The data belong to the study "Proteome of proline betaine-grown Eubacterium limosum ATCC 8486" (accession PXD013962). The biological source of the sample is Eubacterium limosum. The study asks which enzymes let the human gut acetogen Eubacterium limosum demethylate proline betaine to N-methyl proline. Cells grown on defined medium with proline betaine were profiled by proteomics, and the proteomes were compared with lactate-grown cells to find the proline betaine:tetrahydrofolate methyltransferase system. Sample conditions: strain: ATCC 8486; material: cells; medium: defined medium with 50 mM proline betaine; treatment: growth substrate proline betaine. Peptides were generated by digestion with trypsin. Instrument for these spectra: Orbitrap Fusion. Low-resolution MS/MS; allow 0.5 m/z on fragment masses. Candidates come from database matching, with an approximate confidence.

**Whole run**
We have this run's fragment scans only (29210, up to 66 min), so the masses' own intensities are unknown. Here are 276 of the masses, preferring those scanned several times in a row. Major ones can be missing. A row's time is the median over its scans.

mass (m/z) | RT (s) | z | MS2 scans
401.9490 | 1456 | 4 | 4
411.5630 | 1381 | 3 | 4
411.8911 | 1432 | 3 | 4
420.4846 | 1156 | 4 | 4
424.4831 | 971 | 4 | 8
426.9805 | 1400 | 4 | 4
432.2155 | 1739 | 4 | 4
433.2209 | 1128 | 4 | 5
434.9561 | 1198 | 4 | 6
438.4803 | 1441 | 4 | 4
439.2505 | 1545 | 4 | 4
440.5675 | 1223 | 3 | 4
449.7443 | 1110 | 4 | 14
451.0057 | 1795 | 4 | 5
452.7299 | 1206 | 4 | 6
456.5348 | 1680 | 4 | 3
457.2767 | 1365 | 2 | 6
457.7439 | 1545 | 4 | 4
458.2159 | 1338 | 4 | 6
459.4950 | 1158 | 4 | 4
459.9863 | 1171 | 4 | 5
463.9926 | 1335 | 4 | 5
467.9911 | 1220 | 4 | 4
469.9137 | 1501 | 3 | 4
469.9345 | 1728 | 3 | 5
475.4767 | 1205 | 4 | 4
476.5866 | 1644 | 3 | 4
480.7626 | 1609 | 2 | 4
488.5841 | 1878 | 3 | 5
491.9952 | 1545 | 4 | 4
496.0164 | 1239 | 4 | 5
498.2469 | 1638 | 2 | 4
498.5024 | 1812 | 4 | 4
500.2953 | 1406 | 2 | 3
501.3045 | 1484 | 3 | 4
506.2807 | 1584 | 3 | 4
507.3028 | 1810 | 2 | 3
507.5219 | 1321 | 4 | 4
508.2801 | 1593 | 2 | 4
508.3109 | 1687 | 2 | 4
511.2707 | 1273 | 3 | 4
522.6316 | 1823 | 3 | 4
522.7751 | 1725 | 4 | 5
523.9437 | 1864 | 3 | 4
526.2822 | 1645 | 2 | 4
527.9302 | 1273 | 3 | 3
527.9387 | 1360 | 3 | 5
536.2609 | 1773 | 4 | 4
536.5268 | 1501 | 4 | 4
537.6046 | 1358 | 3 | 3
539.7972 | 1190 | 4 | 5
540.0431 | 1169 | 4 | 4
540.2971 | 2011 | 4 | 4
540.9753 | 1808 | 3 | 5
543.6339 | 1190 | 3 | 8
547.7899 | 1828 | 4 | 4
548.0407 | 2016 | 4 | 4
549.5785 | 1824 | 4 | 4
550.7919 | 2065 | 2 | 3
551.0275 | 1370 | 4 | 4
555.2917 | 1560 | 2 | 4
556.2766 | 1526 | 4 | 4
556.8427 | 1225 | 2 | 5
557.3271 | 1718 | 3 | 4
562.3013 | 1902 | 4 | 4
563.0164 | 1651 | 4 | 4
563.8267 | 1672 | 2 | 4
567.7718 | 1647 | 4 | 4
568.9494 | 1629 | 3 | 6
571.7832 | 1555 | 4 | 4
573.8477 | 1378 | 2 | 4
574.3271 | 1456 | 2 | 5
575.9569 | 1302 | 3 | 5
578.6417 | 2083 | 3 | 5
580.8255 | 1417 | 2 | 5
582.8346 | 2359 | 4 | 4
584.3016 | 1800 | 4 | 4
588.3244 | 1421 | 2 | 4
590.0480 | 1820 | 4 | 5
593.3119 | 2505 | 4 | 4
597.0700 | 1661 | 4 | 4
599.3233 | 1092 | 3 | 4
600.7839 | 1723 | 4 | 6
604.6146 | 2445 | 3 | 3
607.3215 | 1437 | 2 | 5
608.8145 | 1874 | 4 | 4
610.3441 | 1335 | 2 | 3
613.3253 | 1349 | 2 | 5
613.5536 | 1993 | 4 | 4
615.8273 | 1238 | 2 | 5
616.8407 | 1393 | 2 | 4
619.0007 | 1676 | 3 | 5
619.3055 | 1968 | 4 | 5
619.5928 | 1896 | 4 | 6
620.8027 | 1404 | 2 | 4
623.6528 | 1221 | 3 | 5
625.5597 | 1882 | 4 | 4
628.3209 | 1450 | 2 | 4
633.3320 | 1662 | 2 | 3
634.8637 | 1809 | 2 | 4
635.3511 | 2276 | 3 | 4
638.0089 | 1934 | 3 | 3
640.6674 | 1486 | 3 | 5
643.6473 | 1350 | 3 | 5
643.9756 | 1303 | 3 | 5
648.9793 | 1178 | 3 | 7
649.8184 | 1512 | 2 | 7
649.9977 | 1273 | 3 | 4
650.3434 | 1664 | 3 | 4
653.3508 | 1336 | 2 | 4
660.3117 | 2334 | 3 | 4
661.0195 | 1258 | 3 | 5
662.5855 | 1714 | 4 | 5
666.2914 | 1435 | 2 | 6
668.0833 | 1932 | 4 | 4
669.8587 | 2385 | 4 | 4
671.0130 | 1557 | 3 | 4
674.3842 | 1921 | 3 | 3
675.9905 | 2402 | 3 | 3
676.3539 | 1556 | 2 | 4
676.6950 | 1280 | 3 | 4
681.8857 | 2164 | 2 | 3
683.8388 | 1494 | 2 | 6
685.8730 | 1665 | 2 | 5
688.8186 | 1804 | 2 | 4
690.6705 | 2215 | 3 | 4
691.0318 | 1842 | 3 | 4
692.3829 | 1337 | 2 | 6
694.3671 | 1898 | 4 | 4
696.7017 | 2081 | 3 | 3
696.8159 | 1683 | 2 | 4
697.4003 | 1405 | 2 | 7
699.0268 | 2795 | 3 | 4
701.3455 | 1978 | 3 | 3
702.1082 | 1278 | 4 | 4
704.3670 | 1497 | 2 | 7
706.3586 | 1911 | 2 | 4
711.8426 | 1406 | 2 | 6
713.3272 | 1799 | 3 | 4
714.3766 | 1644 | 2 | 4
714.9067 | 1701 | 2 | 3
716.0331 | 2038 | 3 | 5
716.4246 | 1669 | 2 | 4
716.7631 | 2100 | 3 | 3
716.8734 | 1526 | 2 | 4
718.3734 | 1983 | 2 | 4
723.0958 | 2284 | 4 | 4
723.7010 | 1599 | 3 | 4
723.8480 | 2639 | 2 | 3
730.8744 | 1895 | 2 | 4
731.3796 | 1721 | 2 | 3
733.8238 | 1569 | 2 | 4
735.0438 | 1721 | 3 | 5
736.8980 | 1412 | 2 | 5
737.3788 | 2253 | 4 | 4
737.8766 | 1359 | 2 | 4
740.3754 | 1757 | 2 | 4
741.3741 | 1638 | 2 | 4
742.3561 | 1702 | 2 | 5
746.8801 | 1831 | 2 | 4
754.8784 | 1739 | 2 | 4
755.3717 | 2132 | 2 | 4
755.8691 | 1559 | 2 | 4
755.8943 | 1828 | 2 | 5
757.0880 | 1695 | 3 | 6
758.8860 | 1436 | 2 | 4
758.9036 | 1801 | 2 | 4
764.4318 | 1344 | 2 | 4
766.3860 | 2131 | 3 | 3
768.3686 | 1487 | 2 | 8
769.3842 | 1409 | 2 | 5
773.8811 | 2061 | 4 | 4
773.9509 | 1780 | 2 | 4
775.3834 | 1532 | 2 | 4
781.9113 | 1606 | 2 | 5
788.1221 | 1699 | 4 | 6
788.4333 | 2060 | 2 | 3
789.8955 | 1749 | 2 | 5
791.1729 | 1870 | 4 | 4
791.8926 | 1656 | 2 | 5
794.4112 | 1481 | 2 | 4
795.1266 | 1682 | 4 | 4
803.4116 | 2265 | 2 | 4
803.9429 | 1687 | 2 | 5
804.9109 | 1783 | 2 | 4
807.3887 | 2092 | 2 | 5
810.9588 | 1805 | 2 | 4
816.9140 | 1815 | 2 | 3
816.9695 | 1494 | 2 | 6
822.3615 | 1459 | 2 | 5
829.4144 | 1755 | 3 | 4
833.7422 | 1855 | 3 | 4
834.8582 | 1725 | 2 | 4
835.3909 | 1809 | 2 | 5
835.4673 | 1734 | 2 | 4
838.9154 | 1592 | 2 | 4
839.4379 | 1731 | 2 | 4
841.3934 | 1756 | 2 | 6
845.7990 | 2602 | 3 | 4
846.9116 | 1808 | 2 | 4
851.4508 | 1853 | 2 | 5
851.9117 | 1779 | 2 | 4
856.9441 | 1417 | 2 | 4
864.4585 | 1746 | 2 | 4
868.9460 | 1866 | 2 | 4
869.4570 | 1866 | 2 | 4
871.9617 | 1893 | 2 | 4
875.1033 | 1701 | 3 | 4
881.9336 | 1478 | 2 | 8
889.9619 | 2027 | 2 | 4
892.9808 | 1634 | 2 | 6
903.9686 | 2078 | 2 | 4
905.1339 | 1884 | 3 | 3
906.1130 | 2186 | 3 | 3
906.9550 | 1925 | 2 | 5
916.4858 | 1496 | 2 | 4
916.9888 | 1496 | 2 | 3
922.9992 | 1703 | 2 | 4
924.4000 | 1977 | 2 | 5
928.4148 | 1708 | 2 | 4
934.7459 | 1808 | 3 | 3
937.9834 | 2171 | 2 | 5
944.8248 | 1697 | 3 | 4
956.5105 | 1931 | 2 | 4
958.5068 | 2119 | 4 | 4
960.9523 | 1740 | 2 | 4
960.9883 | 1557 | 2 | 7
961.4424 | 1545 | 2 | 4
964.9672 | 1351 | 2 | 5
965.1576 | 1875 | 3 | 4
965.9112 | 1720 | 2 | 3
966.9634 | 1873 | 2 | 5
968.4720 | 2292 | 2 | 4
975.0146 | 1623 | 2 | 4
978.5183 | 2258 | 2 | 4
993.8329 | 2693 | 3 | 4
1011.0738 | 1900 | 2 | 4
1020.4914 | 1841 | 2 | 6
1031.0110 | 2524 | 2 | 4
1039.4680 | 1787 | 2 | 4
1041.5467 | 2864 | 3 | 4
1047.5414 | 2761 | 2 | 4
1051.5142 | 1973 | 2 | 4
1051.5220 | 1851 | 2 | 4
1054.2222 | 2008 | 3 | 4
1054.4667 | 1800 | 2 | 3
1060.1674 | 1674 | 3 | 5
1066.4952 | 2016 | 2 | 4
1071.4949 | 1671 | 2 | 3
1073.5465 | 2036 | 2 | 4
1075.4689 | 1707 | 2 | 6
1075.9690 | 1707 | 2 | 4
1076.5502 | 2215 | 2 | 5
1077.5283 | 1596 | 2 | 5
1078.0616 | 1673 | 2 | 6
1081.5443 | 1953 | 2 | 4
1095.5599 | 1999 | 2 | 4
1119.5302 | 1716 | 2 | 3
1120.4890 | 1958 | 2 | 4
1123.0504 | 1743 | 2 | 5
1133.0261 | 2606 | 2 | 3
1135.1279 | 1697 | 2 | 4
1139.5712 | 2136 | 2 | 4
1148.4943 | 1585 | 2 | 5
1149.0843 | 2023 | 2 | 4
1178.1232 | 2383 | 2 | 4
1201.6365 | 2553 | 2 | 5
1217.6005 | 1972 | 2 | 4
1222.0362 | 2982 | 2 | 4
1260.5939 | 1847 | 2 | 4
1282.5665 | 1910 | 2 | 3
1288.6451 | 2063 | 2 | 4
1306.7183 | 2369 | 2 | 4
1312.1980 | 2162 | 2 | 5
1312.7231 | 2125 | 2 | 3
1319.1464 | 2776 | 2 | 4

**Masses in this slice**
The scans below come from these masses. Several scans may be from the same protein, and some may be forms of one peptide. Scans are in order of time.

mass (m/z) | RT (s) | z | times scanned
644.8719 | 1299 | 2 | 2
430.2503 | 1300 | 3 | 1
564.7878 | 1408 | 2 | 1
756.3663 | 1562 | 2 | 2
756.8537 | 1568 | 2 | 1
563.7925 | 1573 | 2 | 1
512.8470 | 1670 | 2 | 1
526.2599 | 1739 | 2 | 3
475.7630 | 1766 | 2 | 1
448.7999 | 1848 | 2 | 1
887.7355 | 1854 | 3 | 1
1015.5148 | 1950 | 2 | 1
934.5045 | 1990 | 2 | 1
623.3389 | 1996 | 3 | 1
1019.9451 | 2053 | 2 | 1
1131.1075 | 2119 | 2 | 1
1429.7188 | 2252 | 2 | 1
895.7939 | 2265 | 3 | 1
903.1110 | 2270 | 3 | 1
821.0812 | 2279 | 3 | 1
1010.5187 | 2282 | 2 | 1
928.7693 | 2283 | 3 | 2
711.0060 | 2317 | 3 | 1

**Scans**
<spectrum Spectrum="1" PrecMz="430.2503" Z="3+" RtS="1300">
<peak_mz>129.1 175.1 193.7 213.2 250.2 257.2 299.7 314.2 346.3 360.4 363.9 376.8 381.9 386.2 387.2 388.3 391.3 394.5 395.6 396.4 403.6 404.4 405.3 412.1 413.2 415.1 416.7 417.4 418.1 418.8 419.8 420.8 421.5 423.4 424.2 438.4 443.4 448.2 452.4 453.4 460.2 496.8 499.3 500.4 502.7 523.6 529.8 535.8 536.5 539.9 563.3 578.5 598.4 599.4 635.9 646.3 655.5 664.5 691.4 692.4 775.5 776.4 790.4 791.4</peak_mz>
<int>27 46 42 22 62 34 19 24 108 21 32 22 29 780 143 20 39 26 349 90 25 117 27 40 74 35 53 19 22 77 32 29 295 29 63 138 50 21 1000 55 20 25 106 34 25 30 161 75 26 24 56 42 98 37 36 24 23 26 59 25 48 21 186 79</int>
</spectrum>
Candidates, best first: {"KLYSAQVIPNR": "near certain"}
From: DNA-directed RNA polymerase subunit beta (rpoB, A0AAC9W5P9)
Identified fragments: y1 175.1, b6^2 346.3, y6^2 363.9, y3 386.2, b7^2 395.6, b8^2 452.4, y4 499.3, y4 13C 500.4, b5 563.3, y5 598.4, y5 13C 599.4, b6 691.4, b6 13C 692.4, b7 790.4, b7 13C 791.4

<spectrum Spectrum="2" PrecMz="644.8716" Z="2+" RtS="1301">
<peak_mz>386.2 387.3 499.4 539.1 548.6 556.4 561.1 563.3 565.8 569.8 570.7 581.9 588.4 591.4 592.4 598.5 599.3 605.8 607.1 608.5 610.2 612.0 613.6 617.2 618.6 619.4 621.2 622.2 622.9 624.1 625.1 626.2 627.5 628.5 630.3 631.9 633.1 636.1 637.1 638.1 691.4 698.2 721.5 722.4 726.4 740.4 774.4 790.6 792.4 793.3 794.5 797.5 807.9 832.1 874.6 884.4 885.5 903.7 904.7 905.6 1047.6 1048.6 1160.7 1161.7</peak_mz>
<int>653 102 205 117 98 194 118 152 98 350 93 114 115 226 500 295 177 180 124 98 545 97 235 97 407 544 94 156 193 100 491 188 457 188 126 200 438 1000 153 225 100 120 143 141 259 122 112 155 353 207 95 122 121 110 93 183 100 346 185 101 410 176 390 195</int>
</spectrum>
The same neutral mass as scan 1, in a different charge state and at about the same time. Shared peaks include scan 1's b5, b6, b7, y3, y4 and y5.
Candidates, best first: {"KLYSAQVIPNR": "near certain"}
From: DNA-directed RNA polymerase subunit beta (rpoB, A0AAC9W5P9)
Identified fragments: y3 386.2, y4 499.4, b5 563.3, y5 598.5, parent-H2O^2 636.1, b6 691.4, y6 726.4, b7 790.6, y7 797.5, y8 884.4, y8 13C 885.5, b8 903.7, b8 13C 904.7, y9 1047.6, y9 13C 1048.6, y10 1160.7, y10 13C 1161.7

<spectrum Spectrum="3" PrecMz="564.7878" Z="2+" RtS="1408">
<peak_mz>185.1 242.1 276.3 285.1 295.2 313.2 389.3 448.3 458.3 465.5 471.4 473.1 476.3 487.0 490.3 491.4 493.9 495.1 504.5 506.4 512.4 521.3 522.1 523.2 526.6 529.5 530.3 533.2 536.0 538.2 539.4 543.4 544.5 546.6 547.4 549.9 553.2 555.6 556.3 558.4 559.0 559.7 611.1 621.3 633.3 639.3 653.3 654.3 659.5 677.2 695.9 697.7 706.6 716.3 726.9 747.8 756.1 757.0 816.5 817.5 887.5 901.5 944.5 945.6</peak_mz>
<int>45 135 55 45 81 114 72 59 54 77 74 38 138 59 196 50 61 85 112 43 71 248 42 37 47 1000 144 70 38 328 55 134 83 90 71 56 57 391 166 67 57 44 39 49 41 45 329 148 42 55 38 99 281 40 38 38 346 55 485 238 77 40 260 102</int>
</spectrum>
Candidates, best first: {"SPGAYYTLTR": "near certain"}
From: DNA-directed RNA polymerase subunit beta (rpoB, A0AAC9W5P9)
Identified fragments: b2 185.1, b3 242.1, y2 276.3, a4 285.1, b4-H2O 295.2, b4 313.2, y3 389.3, a5 448.3, b5-H2O 458.3, b5 476.3, y4 490.3, y4 13C 491.4, y9^2 521.3, parent-H2O^2 555.6, b6-H2O 621.3, b6 639.3, y5 653.3, y5 13C 654.3, y6 816.5, y6 13C 817.5, y7 887.5, y8 944.5, y8 13C 945.6

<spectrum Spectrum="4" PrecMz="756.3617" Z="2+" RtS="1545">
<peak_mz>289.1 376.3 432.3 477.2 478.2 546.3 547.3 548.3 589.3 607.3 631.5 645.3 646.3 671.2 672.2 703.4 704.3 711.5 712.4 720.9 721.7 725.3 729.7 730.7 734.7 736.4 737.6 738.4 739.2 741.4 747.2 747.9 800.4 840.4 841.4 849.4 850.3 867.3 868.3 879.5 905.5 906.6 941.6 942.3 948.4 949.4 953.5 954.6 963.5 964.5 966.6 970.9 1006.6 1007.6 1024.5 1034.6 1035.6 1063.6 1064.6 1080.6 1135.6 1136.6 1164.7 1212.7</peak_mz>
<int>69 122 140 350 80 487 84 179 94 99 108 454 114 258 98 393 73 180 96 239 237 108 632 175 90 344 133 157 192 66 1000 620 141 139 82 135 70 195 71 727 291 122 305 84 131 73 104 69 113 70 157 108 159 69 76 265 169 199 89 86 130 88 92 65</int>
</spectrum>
Candidates, best first: {"MTDTGTFIVNGAER": "near certain"}
From: DNA-directed RNA polymerase subunit beta (rpoB, A0AAC9W5P9)
Identified fragments: y4 432.3, y5 546.3, y5 13C 547.3, b6-H2O 589.3, b6 607.3, y6 645.3, y6 13C 646.3, b7-H2O 736.4, y7-NH3 741.4, parent-H2O^2 747.2, b8-H2O 849.4, b8-H2O 13C 850.3, b8 867.3, b8 13C 868.3, y8 905.5, y8 13C 906.6, b9-H2O 948.4, b9-H2O 13C 949.4, b9 966.6, y9 1006.6, y9 13C 1007.6, y10 1063.6, y10 13C 1064.6, b10 1080.6, y11 1164.7

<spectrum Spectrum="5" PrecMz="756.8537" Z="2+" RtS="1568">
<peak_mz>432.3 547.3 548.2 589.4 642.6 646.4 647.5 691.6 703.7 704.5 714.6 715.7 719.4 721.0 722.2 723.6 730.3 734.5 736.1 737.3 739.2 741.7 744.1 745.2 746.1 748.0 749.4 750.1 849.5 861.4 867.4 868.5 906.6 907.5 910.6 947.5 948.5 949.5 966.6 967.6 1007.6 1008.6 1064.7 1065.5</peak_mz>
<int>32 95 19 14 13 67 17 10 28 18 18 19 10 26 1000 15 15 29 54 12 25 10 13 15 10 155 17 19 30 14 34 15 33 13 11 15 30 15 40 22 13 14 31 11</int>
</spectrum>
Compared with scan 4, the neutral mass is about 0.98 Da heavier. Recurring here: scan 4's b8, b9 and y4.
Candidates, best first: {"MTDTGTFIVN[+0.9840]GAER": "near certain"}
From: DNA-directed RNA polymerase subunit beta (rpoB, A0AAC9W5P9)
Identified fragments: y4 432.3, y5 547.3, y5 13C 548.2, y6 646.4, y6 13C 647.5, parent-H2O^2 748.0, b8-H2O 849.5, b8 867.4, b8 13C 868.5, y8 906.6, y8 13C 907.5, b9-H2O 948.5, b9-H2O 13C 949.5, b9 966.6, b9 13C 967.6, y10 1064.7, y10 13C 1065.5

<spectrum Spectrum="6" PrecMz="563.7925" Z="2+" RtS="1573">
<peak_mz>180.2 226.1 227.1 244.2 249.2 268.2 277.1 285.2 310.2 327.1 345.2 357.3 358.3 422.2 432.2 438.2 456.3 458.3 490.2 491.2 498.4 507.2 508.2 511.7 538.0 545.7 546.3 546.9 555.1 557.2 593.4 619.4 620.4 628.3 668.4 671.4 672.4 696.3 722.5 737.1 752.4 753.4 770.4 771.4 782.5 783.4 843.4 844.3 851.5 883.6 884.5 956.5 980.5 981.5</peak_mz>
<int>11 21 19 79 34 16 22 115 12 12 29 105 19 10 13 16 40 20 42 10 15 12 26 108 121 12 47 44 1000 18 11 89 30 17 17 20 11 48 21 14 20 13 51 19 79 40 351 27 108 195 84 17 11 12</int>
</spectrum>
Candidates, best first: {"DQTYYVPLK": "near certain"}
From: DNA-directed RNA polymerase subunit beta (rpoB, A0AAC9W5P9)
Identified fragments: b2-H2O 226.1, b2 244.2, b3 345.2, y3 357.3, y3 13C 358.3, y4 456.3, b4-H2O 490.2, b4 508.2, parent-H2O^2 555.1, y5 619.4, y5 13C 620.4, b5 671.4, b5 13C 672.4, b6-H2O 752.4, b6 770.4, b6 13C 771.4, y6 782.5, y6 13C 783.4, y7 883.6, y7 13C 884.5, b8 980.5

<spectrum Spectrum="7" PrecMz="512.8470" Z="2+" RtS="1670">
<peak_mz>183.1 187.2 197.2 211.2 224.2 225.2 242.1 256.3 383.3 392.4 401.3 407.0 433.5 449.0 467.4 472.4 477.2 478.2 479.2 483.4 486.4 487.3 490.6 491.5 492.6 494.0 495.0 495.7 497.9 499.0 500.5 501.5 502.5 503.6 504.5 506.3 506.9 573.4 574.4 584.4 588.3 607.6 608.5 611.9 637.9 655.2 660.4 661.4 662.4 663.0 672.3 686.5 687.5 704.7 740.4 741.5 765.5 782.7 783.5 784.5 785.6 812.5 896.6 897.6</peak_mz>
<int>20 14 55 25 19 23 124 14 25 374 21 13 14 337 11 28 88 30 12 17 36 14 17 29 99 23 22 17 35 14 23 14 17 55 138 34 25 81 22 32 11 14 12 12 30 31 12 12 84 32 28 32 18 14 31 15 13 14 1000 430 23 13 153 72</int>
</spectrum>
Candidates, best first: {"KLPITALLR": "near certain"}
From: DNA-directed RNA polymerase subunit beta (rpoB, A0AAC9W5P9)
Identified fragments: b2-NH3 225.2, b2 242.1, y7^2 392.4, y3 401.3, y8^2 449.0, y4 472.4, y5 573.4, y5 13C 574.4, y6 686.5, y6 13C 687.5, y7 783.5, y7 13C 784.5, y8 896.6, y8 13C 897.6

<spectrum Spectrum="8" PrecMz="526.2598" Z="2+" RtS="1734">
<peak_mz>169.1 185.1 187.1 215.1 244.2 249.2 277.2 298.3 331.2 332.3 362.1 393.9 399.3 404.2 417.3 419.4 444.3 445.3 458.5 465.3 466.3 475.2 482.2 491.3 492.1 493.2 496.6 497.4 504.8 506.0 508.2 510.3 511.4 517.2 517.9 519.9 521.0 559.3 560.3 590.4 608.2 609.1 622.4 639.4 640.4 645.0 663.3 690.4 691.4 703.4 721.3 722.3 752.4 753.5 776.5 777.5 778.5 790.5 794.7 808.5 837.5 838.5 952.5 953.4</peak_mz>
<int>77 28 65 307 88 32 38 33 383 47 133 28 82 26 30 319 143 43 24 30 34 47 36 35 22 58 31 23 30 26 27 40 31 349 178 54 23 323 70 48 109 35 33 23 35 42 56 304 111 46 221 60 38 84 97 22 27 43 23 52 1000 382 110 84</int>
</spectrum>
Candidates, best first: {"VDFMDISPK": "near certain"}
From: DNA-directed RNA polymerase subunit beta (rpoB, A0AAC9W5P9)
Identified fragments: a2 187.1, b2 215.1, y2 244.2, y3 331.2, b3 362.1, y7^2 419.4, y4 444.3, y4 13C 445.3, a4 465.3, b4-H2O 475.2, b4 493.2, parent-H2O^2 517.2, y5 559.3, y5 13C 560.3, b5 608.2, b5 13C 609.1, y6 690.4, y6 13C 691.4, b6-H2O 703.4, b6 721.3, b6 13C 722.3, b7 808.5, y7 837.5, y7 13C 838.5, y8 952.5, y8 13C 953.4

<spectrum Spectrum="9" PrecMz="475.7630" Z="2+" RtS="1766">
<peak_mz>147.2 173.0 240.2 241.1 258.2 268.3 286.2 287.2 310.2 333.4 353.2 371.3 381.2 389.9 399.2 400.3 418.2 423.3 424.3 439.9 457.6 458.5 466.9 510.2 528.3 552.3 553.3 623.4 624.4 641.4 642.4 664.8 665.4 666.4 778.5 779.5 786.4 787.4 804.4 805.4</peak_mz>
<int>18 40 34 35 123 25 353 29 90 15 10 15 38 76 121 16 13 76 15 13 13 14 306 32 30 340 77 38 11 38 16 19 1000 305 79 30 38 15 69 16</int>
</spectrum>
Candidates, best first: {"DGLLEIYK": "near certain"}
From: DNA-directed RNA polymerase subunit beta (rpoB, A0AAC9W5P9)
Identified fragments: y1 147.2, b2 173.0, a3 258.2, b3 286.2, y2 310.2, b4-H2O 381.2, y6^2 389.9, b4 399.2, b4 13C 400.3, y3 423.3, y3 13C 424.3, parent-H2O^2 466.9, b5-H2O 510.2, b5 528.3, y4 552.3, y4 13C 553.3, b6-H2O 623.4, b6-H2O 13C 624.4, b6 641.4, b6 13C 642.4, y5 665.4, y5 13C 666.4, y6 778.5, y6 13C 779.5, b7-H2O 786.4, b7-H2O 13C 787.4, b7 804.4, b7 13C 805.4

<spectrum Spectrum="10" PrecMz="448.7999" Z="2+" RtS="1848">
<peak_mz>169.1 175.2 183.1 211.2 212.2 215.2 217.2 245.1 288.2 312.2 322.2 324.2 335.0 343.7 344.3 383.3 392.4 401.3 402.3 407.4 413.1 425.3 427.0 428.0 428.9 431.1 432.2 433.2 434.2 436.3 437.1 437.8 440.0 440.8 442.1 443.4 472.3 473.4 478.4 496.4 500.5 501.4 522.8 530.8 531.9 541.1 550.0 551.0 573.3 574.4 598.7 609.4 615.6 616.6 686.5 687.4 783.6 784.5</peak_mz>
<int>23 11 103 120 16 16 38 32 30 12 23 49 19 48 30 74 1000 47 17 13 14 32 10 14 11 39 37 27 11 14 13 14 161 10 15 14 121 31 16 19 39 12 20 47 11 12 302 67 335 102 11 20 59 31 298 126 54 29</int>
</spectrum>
Relative to scan 7, the neutral mass is about 128.09 Da lighter. The peaks in common include that scan's y3, y4, y5, y6, y7 and y7^2.
Candidates, best first: {"LPITALLR": "near certain"}
From: DNA-directed RNA polymerase subunit beta (rpoB, A0AAC9W5P9)
Identified fragments: a2 183.1, b2 211.2, y2 288.2, b3 324.2, y7^2 392.4, y3 401.3, y3 13C 402.3, b4 425.3, parent-H2O^2 440.0, y4 472.3, y4 13C 473.4, y5 573.3, y5 13C 574.4, b6 609.4, y6 686.5, y6 13C 687.4, y7 783.6, y7 13C 784.5

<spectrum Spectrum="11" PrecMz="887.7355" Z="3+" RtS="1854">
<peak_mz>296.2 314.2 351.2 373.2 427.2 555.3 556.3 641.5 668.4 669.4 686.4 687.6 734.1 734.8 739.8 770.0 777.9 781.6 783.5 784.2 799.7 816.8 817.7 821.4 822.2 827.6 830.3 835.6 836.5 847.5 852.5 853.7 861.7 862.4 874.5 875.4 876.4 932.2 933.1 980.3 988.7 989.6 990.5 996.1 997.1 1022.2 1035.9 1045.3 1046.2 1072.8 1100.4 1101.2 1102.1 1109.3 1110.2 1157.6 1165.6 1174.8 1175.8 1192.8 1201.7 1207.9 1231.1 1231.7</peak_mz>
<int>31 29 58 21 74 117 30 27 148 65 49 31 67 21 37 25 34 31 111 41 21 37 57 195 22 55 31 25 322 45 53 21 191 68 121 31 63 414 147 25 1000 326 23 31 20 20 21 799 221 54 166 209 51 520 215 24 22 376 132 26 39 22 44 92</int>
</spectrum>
Candidates, best first: {"EALMQILDDEEMTDEEKHDEIK": "near certain"}
From: DNA-directed RNA polymerase subunit beta (rpoB, A0AAC9W5P9)
Identified fragments: b3-H2O 296.2, b3 314.2, b4-H2O 427.2, b5-H2O 555.3, y5 641.5, b6-H2O 668.4, b6 686.4, y19^3 783.5, y13^2 816.8, y20^3 821.4, y14^2 874.5, y15^2 932.2, y16^2 988.7, y17^2 1045.3, y18-H2O^2 or y18-NH3^2 1100.4, y18^2 1109.3, y19^2 1174.8, b20^2 1201.7, y20^2 1231.1

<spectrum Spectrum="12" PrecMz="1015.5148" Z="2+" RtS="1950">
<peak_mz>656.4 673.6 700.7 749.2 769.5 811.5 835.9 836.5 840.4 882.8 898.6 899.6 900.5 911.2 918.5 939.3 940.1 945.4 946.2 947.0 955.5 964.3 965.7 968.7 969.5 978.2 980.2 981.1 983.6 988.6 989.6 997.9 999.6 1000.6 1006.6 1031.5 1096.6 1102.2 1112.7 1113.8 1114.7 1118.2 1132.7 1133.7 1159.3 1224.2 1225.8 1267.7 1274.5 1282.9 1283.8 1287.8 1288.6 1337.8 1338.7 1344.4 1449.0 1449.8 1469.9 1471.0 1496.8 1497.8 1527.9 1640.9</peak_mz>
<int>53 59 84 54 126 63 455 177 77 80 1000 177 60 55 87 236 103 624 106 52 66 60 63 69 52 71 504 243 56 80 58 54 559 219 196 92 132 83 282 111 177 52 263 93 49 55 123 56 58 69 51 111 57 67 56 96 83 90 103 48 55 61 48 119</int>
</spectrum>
Candidates, best first: {"MSVQDDEILTPQGLINTR": "very likely"}
From: DNA-directed RNA polymerase subunit beta (rpoB, A0AAC9W5P9)
Identified fragments: y6-NH3 656.4, y6 673.6, y8 898.6, y8 13C 899.6, b8 918.5, y9 999.6, y9 13C 1000.6, parent-H2O^2 1006.6, b9 1031.5, y10 1112.7, y10 13C 1113.8, b10-H2O 1114.7, b10 1132.7, b10 13C 1133.7, y11 1225.8, y12-NH3 1337.8, y12-NH3 13C 1338.7, y13 1469.9, y13 13C 1471.0, b14 1527.9, b15 1640.9

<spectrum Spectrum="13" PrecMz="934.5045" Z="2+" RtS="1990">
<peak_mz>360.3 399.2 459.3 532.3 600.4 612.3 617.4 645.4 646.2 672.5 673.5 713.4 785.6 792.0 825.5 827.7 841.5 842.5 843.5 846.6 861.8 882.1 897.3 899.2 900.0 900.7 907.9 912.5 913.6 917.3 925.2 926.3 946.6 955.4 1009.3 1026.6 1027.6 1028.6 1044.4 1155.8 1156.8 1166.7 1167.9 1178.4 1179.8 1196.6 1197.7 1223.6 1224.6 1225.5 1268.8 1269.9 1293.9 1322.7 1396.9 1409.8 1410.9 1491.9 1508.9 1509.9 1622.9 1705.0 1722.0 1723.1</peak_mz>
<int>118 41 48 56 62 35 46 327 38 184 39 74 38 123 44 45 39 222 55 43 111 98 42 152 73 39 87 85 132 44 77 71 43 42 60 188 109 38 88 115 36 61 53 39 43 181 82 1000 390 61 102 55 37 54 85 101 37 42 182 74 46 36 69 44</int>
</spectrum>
Candidates, best first: {"DVAWQIQNAGINVVNVK": "near certain"}
From: DNA-directed RNA polymerase subunit beta (rpoB, A0AAC9W5P9)
Identified fragments: y3 360.3, y4 459.3, b5 600.4, y6 672.5, y6 13C 673.5, b6 713.4, y7 785.6, y14^2 792.0, y8-NH3 825.5, y15^2 827.7, b7 841.5, y8 842.5, y8 13C 843.5, y9 913.6, b8 955.4, b9 1026.6, y11 1155.8, y11 13C 1156.8, b11-NH3 1179.8, b11 1196.6, b11 13C 1197.7, y12 1268.8, y12 13C 1269.9, y13 1396.9, b13 1409.8, b13 13C 1410.9, b14-NH3 1491.9, b14 1508.9, b14 13C 1509.9, b15 1622.9, b16-NH3 1705.0, b16 1722.0, b16 13C 1723.1

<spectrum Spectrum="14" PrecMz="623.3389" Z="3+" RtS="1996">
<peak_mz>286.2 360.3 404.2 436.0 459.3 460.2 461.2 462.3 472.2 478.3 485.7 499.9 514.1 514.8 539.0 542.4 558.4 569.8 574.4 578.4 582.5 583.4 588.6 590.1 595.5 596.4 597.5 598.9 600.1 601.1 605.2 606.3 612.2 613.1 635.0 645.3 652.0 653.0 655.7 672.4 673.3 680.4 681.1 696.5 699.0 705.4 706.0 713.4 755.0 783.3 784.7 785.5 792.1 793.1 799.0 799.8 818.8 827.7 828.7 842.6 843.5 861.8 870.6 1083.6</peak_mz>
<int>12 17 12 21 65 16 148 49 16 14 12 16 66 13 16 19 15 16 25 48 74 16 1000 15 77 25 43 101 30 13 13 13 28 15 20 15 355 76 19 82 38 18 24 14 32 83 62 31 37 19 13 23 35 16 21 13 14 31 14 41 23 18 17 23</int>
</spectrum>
Same neutral mass as scan 13, at another charge and at about the same time. Recurring here: that scan's b6, y4, y6, y7, y8, y14^2 and y15^2.
Candidates, best first: {"DVAWQIQNAGINVVNVK": "near certain"}
From: DNA-directed RNA polymerase subunit beta (rpoB, A0AAC9W5P9)
Identified fragments: y4 459.3, y4 13C 460.2, y11^2 578.4, b11^2 598.9, y6 672.4, y6 13C 673.3, y13^2 699.0, b13^2 705.4, b6 713.4, b14^2 755.0, y7 785.5, y14^2 792.1, y15^2 827.7, y8 842.6, y8 13C 843.5, b10 1083.6

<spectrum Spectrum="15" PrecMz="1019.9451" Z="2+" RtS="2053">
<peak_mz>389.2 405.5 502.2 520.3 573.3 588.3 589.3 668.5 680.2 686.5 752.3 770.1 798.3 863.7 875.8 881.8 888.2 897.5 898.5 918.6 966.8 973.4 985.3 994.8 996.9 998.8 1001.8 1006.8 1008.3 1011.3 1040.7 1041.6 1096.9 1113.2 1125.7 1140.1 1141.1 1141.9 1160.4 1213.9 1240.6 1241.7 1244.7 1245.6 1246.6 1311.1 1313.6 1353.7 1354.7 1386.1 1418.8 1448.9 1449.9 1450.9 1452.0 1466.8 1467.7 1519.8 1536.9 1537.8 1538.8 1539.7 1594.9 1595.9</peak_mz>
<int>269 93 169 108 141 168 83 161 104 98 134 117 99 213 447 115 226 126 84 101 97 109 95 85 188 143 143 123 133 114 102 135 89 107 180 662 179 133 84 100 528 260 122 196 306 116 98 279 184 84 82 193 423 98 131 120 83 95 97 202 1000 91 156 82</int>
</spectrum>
Candidates, best first: {"EALMQILDDEEMTDEEK": "near certain"}
From: DNA-directed RNA polymerase subunit beta (rpoB, A0AAC9W5P9)
Identified fragments: y3 405.5, y4 520.3, b5 573.3, b6-H2O 668.5, b6 686.5, y6 752.3, y14^2 863.7, b8-NH3 897.5, b8-NH3 13C 898.5, parent-H2O^2 1011.3, y9 1125.7, y10 1240.6, y10 13C 1241.7, y11 1353.7, y11 13C 1354.7, b12 1418.8, y12 1466.8, y12 13C 1467.7, b13 1519.8, y13 1594.9, y13 13C 1595.9

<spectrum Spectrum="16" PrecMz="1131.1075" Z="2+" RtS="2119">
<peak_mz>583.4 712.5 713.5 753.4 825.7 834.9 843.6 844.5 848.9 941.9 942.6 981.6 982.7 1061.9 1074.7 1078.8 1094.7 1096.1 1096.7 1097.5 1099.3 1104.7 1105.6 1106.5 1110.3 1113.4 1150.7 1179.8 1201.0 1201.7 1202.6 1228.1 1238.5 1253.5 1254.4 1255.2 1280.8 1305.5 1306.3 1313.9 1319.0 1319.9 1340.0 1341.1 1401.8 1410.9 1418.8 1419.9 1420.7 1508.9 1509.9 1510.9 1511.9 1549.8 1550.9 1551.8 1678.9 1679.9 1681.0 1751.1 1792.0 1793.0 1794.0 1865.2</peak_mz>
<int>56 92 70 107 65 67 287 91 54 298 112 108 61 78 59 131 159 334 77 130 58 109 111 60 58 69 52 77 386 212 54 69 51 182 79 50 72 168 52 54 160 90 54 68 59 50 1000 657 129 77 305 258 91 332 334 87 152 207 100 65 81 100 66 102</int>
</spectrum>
Candidates, best first: {"IKEVLEMPNLLEVQLDSYK": "near certain"}
From: DNA-directed RNA polymerase subunit beta (rpoB, A0AAC9W5P9)
Identified fragments: b5 583.4, b6 712.5, y6 753.4, b7-H2O 825.7, b7 843.6, b7 13C 844.5, y8 981.6, y8 13C 982.7, y18^2 1074.7, y9 1094.7, b10-NH3 1150.7, b11 1280.8, y12-NH3 1401.8, y12 1418.8, y12 13C 1419.9, b13 1508.9, y13 1549.8, y13 13C 1550.9, y14 1678.9, y15 1792.0, y15 13C 1793.0, b16 1865.2

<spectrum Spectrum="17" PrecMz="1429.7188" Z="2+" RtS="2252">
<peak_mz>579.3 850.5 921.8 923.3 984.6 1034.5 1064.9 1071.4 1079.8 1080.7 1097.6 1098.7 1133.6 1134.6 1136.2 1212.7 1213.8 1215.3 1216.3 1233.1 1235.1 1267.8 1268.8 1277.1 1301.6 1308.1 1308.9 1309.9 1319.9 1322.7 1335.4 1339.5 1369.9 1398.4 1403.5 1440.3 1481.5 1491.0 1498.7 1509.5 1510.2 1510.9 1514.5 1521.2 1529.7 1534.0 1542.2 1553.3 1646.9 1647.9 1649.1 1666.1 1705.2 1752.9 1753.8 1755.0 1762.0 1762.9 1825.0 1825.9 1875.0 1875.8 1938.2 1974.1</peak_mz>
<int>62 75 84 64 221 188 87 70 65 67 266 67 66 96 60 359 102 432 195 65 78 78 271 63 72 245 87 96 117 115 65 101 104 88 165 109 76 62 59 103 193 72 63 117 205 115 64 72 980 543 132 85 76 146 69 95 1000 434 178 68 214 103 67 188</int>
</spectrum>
Candidates, best first: {"ITGQVAAEDVIDPETGEVLAEEGQIFK": "very likely"}
From: DNA-directed RNA polymerase subunit beta (rpoB, A0AAC9W5P9)
Identified fragments: y7 850.5, b10 984.6, y9 1034.5, b11-H2O 1079.8, b11-NH3 1080.7, b11 1097.6, b11 13C 1098.7, y10 1133.6, y21-H2O^2 1136.2, b12 1212.7, b12 13C 1213.8, y12 1319.9, y25^2 1322.7, y15 1646.9, y15 13C 1647.9, y16 1762.0, y16 13C 1762.9, b18 1825.0, b18 13C 1825.9, y17 1875.0, y17 13C 1875.8, b19 1938.2, y18 1974.1

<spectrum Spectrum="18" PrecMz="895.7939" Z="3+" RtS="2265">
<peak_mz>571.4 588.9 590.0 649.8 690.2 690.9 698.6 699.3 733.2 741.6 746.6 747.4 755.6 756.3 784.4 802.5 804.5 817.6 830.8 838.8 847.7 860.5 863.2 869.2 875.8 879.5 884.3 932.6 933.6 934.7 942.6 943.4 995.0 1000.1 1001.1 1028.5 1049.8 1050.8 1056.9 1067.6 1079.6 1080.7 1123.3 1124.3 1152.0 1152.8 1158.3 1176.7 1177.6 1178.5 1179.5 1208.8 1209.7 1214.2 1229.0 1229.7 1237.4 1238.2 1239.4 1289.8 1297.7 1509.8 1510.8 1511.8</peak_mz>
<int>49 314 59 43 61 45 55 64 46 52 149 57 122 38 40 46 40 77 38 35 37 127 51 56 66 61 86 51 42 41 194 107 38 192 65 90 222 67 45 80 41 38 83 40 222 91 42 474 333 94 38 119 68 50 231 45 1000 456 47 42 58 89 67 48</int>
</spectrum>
Candidates, best first: {"VIGNGFVDIHTQDIPFDISDLEIK": "near certain"}
From: DNA-directed RNA polymerase subunit beta (rpoB, A0AAC9W5P9)
Identified fragments: b6-NH3 571.4, y10^2 588.9, b14-H2O^2 746.6, b14^2 755.6, b8-H2O 784.4, b8 802.5, y8 932.6, y16^2 942.6, y17^2 1000.1, y18^2 1049.8, y9 1079.6, y19^2 1123.3, y20^2 1152.0, y10 1176.7, y10 13C 1177.6, y21^2 1208.8, y22^2 1237.4, y11 1289.8, b14 1509.8, b14 13C 1510.8

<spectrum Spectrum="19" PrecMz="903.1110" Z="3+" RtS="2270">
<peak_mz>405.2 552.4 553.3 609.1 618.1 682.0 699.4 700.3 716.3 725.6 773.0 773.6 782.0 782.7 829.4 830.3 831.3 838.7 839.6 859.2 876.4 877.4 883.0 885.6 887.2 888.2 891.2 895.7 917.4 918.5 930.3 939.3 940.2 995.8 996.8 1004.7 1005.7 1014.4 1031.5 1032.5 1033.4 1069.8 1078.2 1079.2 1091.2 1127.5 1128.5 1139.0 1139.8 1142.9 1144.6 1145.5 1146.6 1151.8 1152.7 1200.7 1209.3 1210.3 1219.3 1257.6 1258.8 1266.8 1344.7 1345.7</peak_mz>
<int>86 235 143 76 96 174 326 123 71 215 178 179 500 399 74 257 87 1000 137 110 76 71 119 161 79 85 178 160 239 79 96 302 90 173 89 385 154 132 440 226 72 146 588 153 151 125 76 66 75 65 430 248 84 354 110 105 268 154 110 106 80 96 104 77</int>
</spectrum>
Candidates, best first: {"LRPGEPPTVESAQSLLNSMFFDDR at M+1": "near certain"}
From: DNA-directed RNA polymerase subunit beta (rpoB, A0AAC9W5P9)
Identified fragments: y3 405.2, y4 552.4, b12-H2O^2 609.1, b12^2 618.1, b13^2 682.0, y5 699.4, y5 13C 700.3, b14^2 725.6, b15^2 782.0, b16-H2O^2 829.4, b16^2 838.7, b17^2 895.7, y7 917.4, y7 13C 918.5, b18^2 939.3, b19-H2O^2 995.8, b19^2 1004.7, y8-NH3 1014.4, y8 1031.5, y8 13C 1032.5, b20^2 1078.2, y9-NH3 1127.5, y9-NH3 13C 1128.5, b21-H2O^2 1142.9, y9 1144.6, y9 13C 1145.5, b21^2 1151.8, b22^2 1209.3, y22^2 1219.3, y10 1257.6, y10 13C 1258.8, b23^2 1266.8, y11 1344.7, y11 13C 1345.7

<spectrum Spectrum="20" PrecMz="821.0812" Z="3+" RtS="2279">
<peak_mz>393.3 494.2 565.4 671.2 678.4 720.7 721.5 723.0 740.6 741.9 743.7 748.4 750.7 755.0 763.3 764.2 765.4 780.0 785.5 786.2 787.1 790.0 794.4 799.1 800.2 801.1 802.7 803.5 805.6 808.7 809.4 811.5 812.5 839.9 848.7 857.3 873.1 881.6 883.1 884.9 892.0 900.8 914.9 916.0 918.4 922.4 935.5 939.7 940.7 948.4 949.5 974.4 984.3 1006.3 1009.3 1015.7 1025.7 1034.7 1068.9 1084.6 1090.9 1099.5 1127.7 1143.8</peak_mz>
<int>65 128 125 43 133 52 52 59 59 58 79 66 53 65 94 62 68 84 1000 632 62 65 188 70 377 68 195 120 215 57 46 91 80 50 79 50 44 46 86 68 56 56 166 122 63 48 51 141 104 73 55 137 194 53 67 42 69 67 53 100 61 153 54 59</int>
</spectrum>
Candidates, best first: {"M[+15.9949]C[+57.0215]PIETPEGPNIGLIGSLATFAR at M+1": "very likely"}
From: DNA-directed RNA polymerase subunit beta (rpoB, A0AAC9W5P9)
Identified fragments: y3 393.3, y4 494.2, y5 565.4, y6 678.4, b14^2 763.3, y7 765.4, b17-H2O^2 883.1, y9 935.5, b18-H2O^2 939.7, b8 974.4, b19^2 984.3

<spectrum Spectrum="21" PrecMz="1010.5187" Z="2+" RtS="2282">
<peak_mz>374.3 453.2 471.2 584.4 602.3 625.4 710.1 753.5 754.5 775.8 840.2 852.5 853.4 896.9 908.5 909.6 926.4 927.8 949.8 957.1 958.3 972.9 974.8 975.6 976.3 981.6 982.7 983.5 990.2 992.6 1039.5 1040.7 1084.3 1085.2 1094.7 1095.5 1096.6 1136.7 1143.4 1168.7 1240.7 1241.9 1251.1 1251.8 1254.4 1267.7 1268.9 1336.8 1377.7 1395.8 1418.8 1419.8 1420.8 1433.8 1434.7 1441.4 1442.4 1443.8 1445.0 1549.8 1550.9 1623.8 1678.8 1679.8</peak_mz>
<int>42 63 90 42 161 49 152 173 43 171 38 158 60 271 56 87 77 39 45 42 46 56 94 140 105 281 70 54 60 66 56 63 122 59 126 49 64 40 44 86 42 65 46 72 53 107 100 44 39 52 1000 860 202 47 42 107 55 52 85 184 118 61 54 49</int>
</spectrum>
Against scan 16, this peptide measures about 241.18 Da lighter. The peaks in common include scan 16's y6, y8, y9, y12, y13 and y14. Shifted by that mass: that scan's b6 to 471.2 (b4 here), b7 to 602.3 (b5 here), b11 to 1039.5 (b9 here), b13 to 1267.7 (b11 here), b16 to 1623.8 (b14 here).
Candidates, best first: {"EVLEMPNLLEVQLDSYK": "near certain"}
From: DNA-directed RNA polymerase subunit beta (rpoB, A0AAC9W5P9)
Identified fragments: b4-H2O 453.2, b4 471.2, b5-H2O 584.4, b5 602.3, y5 625.4, y12^2 710.1, y6 753.5, y6 13C 754.5, y13^2 775.8, y7 852.5, y7 13C 853.4, y15^2 896.9, b8-H2O 908.5, b8-NH3 909.6, b8 926.4, y8 981.6, y8 13C 982.7, b9 1039.5, y9 1094.7, y9 13C 1095.5, b10 1168.7, b11 1267.7, b11 13C 1268.9, b12-H2O 1377.7, b12 1395.8, y12 1418.8, y12 13C 1419.8, y13 1549.8, y13 13C 1550.9, b14 1623.8, y14 1678.8, y14 13C 1679.8

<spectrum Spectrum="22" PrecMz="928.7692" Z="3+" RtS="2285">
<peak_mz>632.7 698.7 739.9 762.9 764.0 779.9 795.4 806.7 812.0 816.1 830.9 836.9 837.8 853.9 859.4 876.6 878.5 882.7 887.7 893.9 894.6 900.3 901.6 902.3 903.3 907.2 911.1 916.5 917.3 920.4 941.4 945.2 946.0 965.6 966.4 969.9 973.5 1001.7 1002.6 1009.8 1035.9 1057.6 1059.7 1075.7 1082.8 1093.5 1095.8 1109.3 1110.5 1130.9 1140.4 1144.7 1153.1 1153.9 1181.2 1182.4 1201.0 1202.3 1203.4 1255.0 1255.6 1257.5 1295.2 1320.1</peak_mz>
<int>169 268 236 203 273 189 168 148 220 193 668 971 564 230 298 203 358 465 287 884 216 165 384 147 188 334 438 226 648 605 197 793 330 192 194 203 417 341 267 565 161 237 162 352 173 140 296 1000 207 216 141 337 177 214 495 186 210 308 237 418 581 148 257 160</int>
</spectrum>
Candidates, best first: {"EFFGSSQLSQFMDQNNPLSELTHK": "very likely"}
From: DNA-directed RNA polymerase subunit beta (rpoB, A0AAC9W5P9)
Identified fragments: y12^2 698.7, y13^2 764.0, y15^2 901.6, y16^2 945.2, b9-NH3 966.4, y17^2 1001.7, b10-H2O 1093.5, y19^2 1109.3, y21^2 1181.2, y22^2 1255.0

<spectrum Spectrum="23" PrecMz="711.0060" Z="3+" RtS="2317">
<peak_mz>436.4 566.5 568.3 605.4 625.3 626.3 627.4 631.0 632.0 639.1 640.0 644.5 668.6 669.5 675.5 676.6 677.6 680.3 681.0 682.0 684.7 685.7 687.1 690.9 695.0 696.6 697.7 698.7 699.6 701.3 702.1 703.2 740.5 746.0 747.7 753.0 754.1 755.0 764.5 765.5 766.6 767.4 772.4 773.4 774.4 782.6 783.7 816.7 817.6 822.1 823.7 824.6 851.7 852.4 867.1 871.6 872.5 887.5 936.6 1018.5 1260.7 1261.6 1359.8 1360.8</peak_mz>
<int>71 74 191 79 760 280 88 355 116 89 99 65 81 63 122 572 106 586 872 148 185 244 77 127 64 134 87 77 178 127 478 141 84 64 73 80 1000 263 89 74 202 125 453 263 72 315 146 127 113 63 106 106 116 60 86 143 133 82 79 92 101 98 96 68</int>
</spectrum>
Candidates, best first: {"AFGLGSNEEILEVFGDDYR": "very likely"}
From: DNA-directed RNA polymerase subunit beta (rpoB, A0AAC9W5P9)
Identified fragments: b11^2 566.5, y4 568.3, y5 625.3, y5 13C 626.3, b12^2 631.0, b13^2 680.3, b14^2 754.1, y6 772.4, y6 13C 773.4, b15^2 782.6, y7 871.6, b10 1018.5, b12 1260.7, b12 13C 1261.6, b13 1359.8, b13 13C 1360.8

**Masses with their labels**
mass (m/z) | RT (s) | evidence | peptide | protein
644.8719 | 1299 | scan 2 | KLYSAQVIPNR | rpoB
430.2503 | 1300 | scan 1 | KLYSAQVIPNR | rpoB
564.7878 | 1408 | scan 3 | SPGAYYTLTR | rpoB
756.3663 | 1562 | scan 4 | MTDTGTFIVNGAER | rpoB
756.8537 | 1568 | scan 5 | MTDTGTFIVN[+0.9840]GAER | rpoB
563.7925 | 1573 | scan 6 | DQTYYVPLK | rpoB
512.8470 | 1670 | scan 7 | KLPITALLR | rpoB
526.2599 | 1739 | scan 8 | VDFMDISPK | rpoB
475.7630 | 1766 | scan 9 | DGLLEIYK | rpoB
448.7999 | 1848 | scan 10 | LPITALLR | rpoB
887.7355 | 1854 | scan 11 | EALMQILDDEEMTDEEKHDEIK | rpoB
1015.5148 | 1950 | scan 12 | MSVQDDEILTPQGLINTR | rpoB
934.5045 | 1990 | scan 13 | DVAWQIQNAGINVVNVK | rpoB
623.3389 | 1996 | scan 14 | DVAWQIQNAGINVVNVK | rpoB
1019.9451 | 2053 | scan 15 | EALMQILDDEEMTDEEK | rpoB
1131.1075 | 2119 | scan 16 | IKEVLEMPNLLEVQLDSYK | rpoB
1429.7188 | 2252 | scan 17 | ITGQVAAEDVIDPETGEVLAEEGQIFK | rpoB
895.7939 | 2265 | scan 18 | VIGNGFVDIHTQDIPFDISDLEIK | rpoB
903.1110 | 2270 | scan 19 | LRPGEPPTVESAQSLLNSMFFDDR at M+1 | rpoB
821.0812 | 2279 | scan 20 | M[+15.9949]C[+57.0215]PIETPEGPNIGLIGSLATFAR at M+1 | rpoB
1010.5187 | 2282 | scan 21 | EVLEMPNLLEVQLDSYK | rpoB
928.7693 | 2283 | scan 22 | EFFGSSQLSQFMDQNNPLSELTHK | rpoB
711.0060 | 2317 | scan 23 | AFGLGSNEEILEVFGDDYR | rpoB

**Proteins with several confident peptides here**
- Scans 1, 2, 3, 4, 5, 6, 7, 8, 9, 10, 11, 12, 13, 14, 15, 16, 17, 18, 19, 20, 21, 22 and 23: 20 peptides of DNA-directed RNA polymerase subunit beta (rpoB, A0AAC9W5P9). These scans cover residues 18-36, 84-92, 118-131, 140-149, 155-165, 188-215, 233-240, 242-265, 287-313, 315-331, 343-366, 372-393, 463-480, 488-511, 542-564 and 636-644 of its 1227 residues.